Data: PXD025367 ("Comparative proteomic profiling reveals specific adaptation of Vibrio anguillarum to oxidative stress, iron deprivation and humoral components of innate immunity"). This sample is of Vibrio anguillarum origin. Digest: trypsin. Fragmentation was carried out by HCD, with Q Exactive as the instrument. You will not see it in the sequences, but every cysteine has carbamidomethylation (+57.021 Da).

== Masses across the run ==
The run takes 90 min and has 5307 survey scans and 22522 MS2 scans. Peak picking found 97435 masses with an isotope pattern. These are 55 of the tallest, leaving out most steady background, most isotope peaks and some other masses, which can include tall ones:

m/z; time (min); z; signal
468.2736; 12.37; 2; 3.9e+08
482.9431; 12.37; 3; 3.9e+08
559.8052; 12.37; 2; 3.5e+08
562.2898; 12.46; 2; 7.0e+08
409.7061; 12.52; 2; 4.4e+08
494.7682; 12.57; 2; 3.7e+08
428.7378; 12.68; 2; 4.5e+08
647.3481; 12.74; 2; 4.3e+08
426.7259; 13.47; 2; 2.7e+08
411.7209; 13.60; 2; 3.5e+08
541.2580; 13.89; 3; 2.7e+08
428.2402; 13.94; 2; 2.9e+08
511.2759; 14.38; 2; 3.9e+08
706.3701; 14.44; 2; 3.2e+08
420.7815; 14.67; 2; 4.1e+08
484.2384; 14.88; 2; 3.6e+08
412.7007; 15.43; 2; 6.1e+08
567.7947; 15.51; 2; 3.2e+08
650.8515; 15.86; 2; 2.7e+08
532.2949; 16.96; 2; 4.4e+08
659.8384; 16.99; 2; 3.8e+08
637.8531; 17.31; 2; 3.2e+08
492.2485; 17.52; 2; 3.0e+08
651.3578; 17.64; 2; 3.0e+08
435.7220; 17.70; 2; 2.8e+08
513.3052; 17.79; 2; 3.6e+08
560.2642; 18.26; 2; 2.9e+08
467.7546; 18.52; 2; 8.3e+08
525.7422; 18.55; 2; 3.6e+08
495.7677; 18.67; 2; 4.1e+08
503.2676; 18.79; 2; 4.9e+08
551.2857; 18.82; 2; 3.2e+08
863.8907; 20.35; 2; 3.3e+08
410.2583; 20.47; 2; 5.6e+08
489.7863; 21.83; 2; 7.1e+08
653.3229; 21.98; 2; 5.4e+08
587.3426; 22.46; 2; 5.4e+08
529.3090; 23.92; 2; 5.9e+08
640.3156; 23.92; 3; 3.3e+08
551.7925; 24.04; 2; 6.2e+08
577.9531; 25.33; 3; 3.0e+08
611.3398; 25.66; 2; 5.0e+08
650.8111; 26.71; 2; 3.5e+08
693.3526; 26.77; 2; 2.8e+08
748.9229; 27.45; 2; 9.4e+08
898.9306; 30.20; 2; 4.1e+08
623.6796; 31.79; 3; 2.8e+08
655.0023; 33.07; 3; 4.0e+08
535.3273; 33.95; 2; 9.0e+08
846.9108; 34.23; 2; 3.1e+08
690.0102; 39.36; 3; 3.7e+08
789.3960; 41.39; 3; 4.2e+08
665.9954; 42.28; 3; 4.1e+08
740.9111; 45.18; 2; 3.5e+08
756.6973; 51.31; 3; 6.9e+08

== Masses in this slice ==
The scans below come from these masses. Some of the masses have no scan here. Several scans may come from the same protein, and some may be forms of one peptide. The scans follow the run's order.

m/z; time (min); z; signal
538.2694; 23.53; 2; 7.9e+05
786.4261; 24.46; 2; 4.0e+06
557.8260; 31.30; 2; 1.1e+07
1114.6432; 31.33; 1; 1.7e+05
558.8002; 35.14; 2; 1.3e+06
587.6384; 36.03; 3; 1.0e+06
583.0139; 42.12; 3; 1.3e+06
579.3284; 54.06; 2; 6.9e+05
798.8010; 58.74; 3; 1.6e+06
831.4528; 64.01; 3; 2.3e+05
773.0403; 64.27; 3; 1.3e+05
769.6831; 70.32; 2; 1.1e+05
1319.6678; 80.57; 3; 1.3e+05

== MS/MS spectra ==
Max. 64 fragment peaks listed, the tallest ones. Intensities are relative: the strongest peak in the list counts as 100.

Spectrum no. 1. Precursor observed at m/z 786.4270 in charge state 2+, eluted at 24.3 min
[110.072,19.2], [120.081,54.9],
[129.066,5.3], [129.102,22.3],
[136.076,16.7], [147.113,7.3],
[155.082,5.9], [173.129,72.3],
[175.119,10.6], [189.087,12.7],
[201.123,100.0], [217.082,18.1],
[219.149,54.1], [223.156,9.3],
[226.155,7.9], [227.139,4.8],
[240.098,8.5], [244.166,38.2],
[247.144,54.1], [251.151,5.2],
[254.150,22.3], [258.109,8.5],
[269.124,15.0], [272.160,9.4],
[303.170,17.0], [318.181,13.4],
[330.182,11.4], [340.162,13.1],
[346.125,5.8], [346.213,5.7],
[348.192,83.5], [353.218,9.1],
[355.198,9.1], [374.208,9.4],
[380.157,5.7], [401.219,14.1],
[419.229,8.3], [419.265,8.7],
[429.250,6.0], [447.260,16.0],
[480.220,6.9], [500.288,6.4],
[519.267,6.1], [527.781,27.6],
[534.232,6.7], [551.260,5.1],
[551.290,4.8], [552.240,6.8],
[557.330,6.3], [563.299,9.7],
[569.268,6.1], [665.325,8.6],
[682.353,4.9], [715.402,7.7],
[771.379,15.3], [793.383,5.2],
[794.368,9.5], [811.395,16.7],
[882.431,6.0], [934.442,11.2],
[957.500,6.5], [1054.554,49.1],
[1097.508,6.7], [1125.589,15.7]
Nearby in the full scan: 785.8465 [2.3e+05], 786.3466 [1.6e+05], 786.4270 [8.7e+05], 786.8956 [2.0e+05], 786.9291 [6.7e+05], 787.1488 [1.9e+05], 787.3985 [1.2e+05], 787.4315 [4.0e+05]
Peptide call: TVFVAPGNAGTALEPK, secure
Peak assignments: 120.081 immonium F, 129.066 internal-AG, 129.102 y(1)-H2O, 147.113 y(1), 155.082 internal-PG, 173.129 a(2), 201.123 b(2), 219.149 internal-VF-CO, 226.155 y(2)-H2O, 227.139 y(2)-NH3, 244.166 y(2), 247.144 internal-VF, 269.124 internal-PGN, 318.181 internal-FVA, 330.182 b(3)-H2O, 340.162 internal-APGN, 346.213 internal-VFV, 348.192 b(3), 355.198 y(3)-H2O, 419.265 a(4), 429.250 b(4)-H2O, 447.260 b(4), 500.288 b(5)-H2O, 519.267 y(11)-NH3^2, 527.781 y(11)^2, 557.330 y(5), 563.299 y(12)^2, 715.402 y(7), 957.500 y(10), 1054.554 y(11), 1125.589 y(12)

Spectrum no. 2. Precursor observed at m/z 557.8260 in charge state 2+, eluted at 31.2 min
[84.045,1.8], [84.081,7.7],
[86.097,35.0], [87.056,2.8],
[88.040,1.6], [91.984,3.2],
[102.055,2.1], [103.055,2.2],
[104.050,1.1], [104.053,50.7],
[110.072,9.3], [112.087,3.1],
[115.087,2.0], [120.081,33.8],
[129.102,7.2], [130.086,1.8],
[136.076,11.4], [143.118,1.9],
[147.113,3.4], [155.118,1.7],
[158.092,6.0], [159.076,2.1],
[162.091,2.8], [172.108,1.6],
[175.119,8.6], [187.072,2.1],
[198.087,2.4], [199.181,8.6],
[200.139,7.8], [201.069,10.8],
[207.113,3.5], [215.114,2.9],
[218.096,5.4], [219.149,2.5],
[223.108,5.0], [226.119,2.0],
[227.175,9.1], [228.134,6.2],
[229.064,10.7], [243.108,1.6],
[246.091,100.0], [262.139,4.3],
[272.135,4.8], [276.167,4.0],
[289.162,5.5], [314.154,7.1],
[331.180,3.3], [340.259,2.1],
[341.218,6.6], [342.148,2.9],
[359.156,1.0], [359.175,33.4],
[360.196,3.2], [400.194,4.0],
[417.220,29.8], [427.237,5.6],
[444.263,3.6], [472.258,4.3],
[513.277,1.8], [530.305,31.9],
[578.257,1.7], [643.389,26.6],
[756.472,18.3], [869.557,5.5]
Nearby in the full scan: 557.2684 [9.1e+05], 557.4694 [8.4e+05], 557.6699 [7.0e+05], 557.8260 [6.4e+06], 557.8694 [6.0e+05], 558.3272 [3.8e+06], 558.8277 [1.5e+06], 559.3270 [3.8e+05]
Peptide call: MNILIIGAGGR, secure
Peak assignments: 86.097 immonium L/I, 87.056 immonium N, 104.053 immonium M, 112.087 immonium R-NH3, 158.092 y(1)-NH3, 175.119 y(1), 199.181 internal-IL-CO, 200.139 internal-NI-CO, 215.114 y(2)-NH3, 218.096 a(2), 227.175 internal-IL, 228.134 internal-NI, 229.064 b(2)-NH3, 243.108 internal-GAGG, 246.091 b(2), 272.135 y(3)-NH3, 289.162 y(3), 331.180 a(3), 340.259 internal-ILI, 341.218 internal-NIL, 342.148 b(3)-NH3, 359.175 b(3), 360.196 y(4), 400.194 y(5)-NH3, 417.220 y(5), 444.263 a(4), 472.258 b(4), 513.277 y(6)-NH3, 530.305 y(6), 643.389 y(7), 756.472 y(8), 869.557 y(9)

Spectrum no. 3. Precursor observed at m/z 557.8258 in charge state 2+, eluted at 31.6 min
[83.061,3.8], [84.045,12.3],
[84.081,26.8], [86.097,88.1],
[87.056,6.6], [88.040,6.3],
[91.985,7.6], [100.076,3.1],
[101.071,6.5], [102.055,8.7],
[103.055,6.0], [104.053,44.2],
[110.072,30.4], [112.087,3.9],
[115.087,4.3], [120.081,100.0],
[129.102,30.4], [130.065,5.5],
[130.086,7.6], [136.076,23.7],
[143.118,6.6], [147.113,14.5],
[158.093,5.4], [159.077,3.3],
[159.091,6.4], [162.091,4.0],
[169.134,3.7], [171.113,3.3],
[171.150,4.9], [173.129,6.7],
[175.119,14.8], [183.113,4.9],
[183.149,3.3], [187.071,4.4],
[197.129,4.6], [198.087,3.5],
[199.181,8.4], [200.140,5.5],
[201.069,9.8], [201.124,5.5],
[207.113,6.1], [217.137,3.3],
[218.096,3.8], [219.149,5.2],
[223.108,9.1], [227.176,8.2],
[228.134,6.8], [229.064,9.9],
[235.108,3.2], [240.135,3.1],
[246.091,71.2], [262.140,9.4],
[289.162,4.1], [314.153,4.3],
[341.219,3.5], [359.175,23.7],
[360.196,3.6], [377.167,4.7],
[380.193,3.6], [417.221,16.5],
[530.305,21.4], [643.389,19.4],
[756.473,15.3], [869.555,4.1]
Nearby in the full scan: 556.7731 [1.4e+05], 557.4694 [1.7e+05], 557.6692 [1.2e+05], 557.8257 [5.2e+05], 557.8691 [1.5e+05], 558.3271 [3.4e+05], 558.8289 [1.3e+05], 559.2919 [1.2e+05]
Same precursor as scan 2 and at about the same time. The peaks in common include that scan's y(1), y(3), y(4), y(5), y(6), y(7), y(8) and y(9).
Peptide call: MNILIIGAGGR, secure
Peak assignments: 86.097 immonium L/I, 87.056 immonium N, 104.053 immonium M, 112.087 immonium R-NH3, 143.118 internal-IG-CO, 158.093 y(1)-NH3, 171.113 internal-IG, 175.119 y(1), 199.181 internal-IL-CO, 200.140 internal-NI-CO, 218.096 a(2), 227.176 internal-IL, 228.134 internal-NI, 229.064 b(2)-NH3, 246.091 b(2), 289.162 y(3), 341.219 internal-NIL, 359.175 b(3), 360.196 y(4), 417.221 y(5), 530.305 y(6), 643.389 y(7), 756.473 y(8), 869.555 y(9)

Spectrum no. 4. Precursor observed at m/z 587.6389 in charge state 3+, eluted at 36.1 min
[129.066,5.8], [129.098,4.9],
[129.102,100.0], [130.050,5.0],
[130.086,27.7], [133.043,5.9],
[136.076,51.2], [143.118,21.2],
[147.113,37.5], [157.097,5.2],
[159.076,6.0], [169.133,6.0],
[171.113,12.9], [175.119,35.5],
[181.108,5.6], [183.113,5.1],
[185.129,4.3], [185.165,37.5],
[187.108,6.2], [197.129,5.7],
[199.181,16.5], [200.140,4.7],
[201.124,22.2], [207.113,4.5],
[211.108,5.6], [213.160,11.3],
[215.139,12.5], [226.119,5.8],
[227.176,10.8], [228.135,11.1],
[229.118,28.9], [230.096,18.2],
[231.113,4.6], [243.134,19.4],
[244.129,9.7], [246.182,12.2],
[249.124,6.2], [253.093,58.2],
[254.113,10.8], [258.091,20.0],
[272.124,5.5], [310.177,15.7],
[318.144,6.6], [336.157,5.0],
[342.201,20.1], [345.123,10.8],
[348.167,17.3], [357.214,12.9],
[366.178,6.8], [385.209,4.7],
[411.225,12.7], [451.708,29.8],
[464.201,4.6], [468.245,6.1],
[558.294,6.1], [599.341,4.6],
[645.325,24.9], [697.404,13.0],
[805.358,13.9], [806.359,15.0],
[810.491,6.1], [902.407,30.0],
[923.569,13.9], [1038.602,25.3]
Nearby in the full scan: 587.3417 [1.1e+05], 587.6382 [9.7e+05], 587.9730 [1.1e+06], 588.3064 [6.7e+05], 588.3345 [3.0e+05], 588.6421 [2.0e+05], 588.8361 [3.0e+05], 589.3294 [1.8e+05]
Peptide call: LKDLLEFPCSFTYK, secure
Peak assignments: 129.102 y(1)-H2O, 130.086 y(1)-NH3, 133.043 immonium C(cam), 136.076 immonium Y, 147.113 y(1), 310.177 y(2), 318.144 internal-SFT-H2O, 336.157 internal-SFT, 342.201 internal-DLL, 345.123 internal-PCS, 357.214 b(3), 411.225 y(3), 451.708 y(7)^2, 558.294 y(4), 645.325 y(5), 805.358 y(6), 902.407 y(7)
Likely interfering peptide: HDLLFYVLR, 2+, precursor 588.33. Ions: 175.119 y(1), 253.093 b(2), 366.178 b(3), 697.404 y(5), 810.491 y(6), 923.569 y(7), 1038.602 y(8)

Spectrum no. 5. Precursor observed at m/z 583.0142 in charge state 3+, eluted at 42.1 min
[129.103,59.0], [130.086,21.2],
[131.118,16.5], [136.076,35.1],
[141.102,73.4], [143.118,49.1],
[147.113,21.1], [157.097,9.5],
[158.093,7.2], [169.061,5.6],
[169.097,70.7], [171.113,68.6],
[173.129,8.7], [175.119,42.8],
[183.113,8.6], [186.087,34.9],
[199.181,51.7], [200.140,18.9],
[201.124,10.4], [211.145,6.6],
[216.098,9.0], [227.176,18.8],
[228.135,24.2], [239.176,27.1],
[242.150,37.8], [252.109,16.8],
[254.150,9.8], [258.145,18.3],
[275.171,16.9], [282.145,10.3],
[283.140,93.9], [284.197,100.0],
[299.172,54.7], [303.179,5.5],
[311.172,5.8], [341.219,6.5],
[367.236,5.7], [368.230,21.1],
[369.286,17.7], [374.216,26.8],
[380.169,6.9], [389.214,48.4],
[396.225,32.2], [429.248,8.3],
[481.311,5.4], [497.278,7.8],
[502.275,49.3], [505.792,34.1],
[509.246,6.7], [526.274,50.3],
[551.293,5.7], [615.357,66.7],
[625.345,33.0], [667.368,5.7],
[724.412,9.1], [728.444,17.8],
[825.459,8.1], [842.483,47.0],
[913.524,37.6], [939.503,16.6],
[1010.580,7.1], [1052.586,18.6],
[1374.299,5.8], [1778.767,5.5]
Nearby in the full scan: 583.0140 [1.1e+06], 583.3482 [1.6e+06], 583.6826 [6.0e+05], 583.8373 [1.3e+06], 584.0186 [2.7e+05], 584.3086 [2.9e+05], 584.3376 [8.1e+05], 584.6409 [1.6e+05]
Peptide call: LGLIQGLLNTVVHNQK, secure
Peak assignments: 129.103 y(1)-H2O, 130.086 y(1)-NH3, 143.118 a(2), 147.113 y(1), 171.113 b(2), 258.145 y(2)-NH3, 275.171 y(2), 284.197 b(3), 299.172 internal-IQG, 341.219 internal-LLN, 380.169 internal-HNQ, 389.214 y(3), 509.246 y(4)-NH3, 526.274 y(4), 625.345 y(5), 667.368 y(12)-NH3^2, 724.412 y(6), 825.459 y(7), 939.503 y(8), 1052.586 y(9)

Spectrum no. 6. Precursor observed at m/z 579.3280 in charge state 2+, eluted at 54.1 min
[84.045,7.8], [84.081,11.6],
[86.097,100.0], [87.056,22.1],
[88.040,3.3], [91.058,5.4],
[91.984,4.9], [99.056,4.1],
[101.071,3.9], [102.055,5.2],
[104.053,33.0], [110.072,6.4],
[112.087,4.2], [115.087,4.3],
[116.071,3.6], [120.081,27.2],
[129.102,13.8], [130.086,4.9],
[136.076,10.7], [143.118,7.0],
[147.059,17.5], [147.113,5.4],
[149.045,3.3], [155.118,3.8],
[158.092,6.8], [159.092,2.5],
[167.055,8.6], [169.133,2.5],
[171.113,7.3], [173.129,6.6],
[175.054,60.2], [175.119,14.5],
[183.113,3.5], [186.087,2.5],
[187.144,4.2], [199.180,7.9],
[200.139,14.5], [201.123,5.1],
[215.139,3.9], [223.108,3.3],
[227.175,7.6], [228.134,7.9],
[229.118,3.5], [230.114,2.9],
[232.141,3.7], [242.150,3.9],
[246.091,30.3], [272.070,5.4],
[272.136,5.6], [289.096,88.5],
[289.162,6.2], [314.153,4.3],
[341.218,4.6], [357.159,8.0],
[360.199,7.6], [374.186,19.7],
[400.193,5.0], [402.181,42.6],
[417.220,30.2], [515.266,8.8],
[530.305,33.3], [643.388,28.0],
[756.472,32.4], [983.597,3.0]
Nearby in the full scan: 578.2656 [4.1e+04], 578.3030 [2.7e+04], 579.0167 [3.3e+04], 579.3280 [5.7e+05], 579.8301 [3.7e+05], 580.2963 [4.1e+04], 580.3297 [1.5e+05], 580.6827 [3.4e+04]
Relative to scan 2, the neutral mass is about 43.00 Da heavier. The peaks in common include scan 2's y(1), y(3), y(4), y(5), y(6), y(7) and y(8). Moved by the same mass: scan 2's b(2) to 289.096, b(3) to 402.181, b(4) to 515.266.
Peptide call: (carb)-MNILIIGAGGR, probable
Peak assignments: 86.097 immonium L/I, 87.056 immonium N, 104.053 immonium M, 112.087 immonium R-NH3, 143.118 internal-IG-CO, 147.059 a(1), 158.092 y(1)-NH3, 171.113 internal-IG, 175.054 b(1), 175.119 y(1), 186.087 internal-GAG, 199.180 internal-IL-CO, 200.139 internal-NI-CO, 227.175 internal-IL, 228.134 internal-NI, 232.141 y(2), 242.150 internal-IGA, 272.070 b(2)-NH3, 272.136 y(3)-NH3, 289.096 b(2), 289.162 y(3), 341.218 internal-NIL, 360.199 y(4), 374.186 a(3), 400.193 y(5)-NH3, 402.181 b(3), 417.220 y(5), 515.266 b(4), 530.305 y(6), 643.388 y(7), 756.472 y(8), 983.597 y(10)

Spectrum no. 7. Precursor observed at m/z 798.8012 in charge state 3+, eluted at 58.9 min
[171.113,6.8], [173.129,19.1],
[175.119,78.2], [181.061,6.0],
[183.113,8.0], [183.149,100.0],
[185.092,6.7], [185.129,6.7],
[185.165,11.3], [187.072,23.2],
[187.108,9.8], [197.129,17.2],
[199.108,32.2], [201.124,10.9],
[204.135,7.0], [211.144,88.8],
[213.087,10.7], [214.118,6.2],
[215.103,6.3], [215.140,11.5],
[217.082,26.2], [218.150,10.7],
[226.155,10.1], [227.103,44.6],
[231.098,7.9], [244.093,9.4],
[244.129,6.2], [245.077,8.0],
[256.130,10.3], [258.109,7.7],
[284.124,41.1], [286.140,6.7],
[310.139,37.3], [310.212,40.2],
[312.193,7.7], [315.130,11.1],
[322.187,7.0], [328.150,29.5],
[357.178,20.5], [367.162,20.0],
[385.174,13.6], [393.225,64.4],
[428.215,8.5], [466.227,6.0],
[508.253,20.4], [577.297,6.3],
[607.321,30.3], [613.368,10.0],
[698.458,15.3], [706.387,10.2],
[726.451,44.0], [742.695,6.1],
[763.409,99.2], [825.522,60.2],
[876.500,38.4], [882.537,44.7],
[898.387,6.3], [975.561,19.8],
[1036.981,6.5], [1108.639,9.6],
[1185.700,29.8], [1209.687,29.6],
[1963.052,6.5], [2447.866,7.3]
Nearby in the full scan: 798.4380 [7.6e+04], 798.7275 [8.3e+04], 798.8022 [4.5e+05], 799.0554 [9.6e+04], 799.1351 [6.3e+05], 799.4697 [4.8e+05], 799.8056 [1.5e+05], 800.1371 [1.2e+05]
Peptide call: RIELTIVGPETPLVLGVVDAFR, secure
Peak assignments: 171.113 internal-LG, 175.119 y(1), 183.149 internal-PL-CO, 187.072 internal-DA, 187.108 internal-VD-CO, 197.129 internal-LT-H2O, 199.108 internal-TP, 211.144 internal-PL, 213.087 internal-ET-H2O, 215.103 internal-VD, 215.140 internal-LT, 227.103 internal-PE, 231.098 internal-ET, 284.124 internal-GPE, 286.140 internal-VDA, 310.139 internal-PET-H2O, 310.212 internal-PLV, 312.193 internal-TPL, 322.187 y(2), 328.150 internal-PET, 385.174 internal-GPET, 393.225 y(3), 508.253 y(4), 607.321 y(5), 613.368 b(5), 698.458 a(6), 706.387 y(6), 726.451 b(6), 763.409 y(7), 825.522 b(7), 876.500 y(8), 882.537 b(8), 975.561 y(9), 1108.639 b(10), 1185.700 y(11), 1209.687 b(11)

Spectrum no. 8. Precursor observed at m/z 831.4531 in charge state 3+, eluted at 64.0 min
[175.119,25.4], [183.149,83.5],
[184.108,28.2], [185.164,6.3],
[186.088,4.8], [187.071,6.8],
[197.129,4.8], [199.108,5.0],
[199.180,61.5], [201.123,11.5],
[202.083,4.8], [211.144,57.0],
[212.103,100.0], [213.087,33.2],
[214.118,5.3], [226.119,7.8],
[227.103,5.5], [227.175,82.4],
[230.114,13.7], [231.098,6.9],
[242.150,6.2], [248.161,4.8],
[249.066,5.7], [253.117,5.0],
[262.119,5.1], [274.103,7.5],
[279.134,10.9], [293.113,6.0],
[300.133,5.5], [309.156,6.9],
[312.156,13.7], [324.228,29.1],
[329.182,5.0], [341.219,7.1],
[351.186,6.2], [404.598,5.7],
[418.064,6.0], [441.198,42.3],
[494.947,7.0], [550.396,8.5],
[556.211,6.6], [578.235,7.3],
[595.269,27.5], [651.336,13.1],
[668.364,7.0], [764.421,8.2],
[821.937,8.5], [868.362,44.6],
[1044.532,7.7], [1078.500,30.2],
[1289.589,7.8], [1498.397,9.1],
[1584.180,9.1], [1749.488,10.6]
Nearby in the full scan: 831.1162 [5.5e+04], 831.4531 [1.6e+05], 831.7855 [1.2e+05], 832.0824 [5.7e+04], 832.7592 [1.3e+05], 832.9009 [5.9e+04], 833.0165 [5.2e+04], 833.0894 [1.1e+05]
Peptide call: LIVPDVEPLILPNPISADMSAMR isolated at M+1, probable
Peak assignments: 175.119 y(1), 199.180 a(2), 227.175 b(2), 274.103 internal-SAD, 309.156 internal-PNP, 312.156 internal-VPD, 324.228 internal-PLI, 441.198 internal-PDVE, 595.269 y(5), 651.336 internal-PDVEPL, 868.362 y(8), 1078.500 y(10), 1289.589 y(12)

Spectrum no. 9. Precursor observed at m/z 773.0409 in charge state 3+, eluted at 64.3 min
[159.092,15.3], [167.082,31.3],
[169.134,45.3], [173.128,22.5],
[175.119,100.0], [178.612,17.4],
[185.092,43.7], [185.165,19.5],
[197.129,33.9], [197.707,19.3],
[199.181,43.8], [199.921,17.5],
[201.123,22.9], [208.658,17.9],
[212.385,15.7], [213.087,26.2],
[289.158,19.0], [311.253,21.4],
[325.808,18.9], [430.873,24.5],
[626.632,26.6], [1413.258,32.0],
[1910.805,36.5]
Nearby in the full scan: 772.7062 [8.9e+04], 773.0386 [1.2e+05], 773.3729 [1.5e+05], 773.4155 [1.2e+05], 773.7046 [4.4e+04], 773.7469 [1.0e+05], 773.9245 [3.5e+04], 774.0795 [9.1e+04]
Peptide call: none found

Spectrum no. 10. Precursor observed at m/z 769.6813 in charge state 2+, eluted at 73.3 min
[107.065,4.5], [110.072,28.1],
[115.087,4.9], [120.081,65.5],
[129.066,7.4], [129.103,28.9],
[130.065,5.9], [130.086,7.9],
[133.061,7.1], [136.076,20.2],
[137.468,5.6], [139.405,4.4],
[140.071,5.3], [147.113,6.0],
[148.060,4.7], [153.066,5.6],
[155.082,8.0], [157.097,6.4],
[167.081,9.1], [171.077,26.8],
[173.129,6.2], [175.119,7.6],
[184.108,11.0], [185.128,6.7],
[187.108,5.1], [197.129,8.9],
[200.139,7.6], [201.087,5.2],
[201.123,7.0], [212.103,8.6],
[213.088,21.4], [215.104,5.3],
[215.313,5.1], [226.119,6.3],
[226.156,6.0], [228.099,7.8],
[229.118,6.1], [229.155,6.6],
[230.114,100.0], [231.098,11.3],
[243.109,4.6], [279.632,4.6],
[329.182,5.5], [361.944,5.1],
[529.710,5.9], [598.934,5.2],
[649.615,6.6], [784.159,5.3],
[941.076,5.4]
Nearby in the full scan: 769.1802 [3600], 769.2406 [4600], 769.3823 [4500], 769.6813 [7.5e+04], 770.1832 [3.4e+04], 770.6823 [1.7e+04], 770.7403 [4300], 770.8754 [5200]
Peptide call: not identified

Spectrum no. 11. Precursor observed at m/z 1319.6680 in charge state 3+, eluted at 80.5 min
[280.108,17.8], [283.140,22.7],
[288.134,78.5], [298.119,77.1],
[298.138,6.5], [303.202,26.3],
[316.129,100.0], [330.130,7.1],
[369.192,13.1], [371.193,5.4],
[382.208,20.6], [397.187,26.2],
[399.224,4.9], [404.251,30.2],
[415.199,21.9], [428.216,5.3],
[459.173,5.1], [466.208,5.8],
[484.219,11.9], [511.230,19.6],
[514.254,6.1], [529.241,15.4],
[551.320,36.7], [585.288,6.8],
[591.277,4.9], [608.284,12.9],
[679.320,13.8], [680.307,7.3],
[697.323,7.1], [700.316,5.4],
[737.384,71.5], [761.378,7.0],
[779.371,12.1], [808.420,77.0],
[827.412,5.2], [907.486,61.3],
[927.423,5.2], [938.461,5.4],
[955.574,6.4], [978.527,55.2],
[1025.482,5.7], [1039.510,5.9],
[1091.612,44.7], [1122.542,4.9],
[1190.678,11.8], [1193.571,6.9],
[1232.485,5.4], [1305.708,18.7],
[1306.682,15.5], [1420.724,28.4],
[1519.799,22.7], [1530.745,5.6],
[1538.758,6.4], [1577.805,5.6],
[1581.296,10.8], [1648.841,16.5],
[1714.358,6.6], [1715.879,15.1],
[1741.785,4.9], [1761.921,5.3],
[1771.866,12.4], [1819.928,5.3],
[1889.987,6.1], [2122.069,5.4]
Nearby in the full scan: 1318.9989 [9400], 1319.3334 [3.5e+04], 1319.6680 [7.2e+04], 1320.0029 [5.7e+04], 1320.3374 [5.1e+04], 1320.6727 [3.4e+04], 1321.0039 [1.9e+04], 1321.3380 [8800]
Peptide call: EWVNPAVTTDELTHQITMAGLEVDDVLAVAGEFTGVK isolated at M+1, probable; EWVNPAVTTDELTHQ(deam)ITMAGLEVDDVLAVAGEFTGVK, outside chance
Peak assignments under the best match: 283.140 internal-NPA, 288.134 a(2), 298.119 b(2)-H2O, 303.202 y(3), 316.129 b(2), 330.130 internal-VDD, 369.192 y(7)^2, 371.193 internal-AGLE, 382.208 internal-VNPA, 397.187 b(3)-H2O, 399.224 internal-GLEV, 404.251 y(4), 415.199 b(3), 459.173 internal-EVDD, 511.230 b(4)-H2O, 529.241 b(4), 551.320 y(5), 585.288 internal-PAVTTD, 608.284 b(5)-H2O, 679.320 b(6)-H2O, 680.307 b(6)-NH3, 697.323 b(6), 737.384 y(7), 779.371 b(7)-NH3, 808.420 y(8), 907.486 y(9), 978.527 y(10), 1025.482 b(18)-NH3^2, 1091.612 y(11), 1190.678 y(12), 1305.708 y(13), 1420.724 y(14), 1519.799 y(15), 1648.841 y(16), 1714.358 y(33)^2, 1761.921 y(17), 1889.987 y(19), 2122.069 y(21)

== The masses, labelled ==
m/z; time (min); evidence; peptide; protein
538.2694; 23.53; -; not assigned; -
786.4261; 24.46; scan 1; TVFVAPGNAGTALEPK; purD
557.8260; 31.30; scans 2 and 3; MNILIIGAGGR; purD
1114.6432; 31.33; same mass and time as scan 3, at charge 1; MNILIIGAGGR; purD
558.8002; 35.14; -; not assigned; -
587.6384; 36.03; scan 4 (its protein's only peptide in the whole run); LKDLLEFPCSFTYK; UPF0250 protein EAY07_16685 (A0AAW4AZA5) (rests on one peptide)
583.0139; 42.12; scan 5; LGLIQGLLNTVVHNQK; pheT
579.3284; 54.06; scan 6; (carb)-MNILIIGAGGR; purD
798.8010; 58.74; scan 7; RIELTIVGPETPLVLGVVDAFR; purD
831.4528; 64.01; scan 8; LIVPDVEPLILPNPISADMSAMR isolated at M+1; pheT
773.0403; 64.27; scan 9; not assigned; -
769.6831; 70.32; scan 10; not assigned; -
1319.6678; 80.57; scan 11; EWVNPAVTTDELTHQITMAGLEVDDVLAVAGEFTGVK isolated at M+1; pheT

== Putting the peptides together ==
- Scans 1, 2, 3, 6 and 7: 3 peptides of Phosphoribosylamine--glycine ligase (purD, A0AAW4ART4). These scans cover residues 1-11, 27-42 and 64-85 of its 431 residues.
- Scans 5, 8 and 11: 3 peptides of Phenylalanine--tRNA ligase beta subunit (pheT, A0AAW4B4J3). These scans cover residues 10-46 and 523-561 of its 795 residues.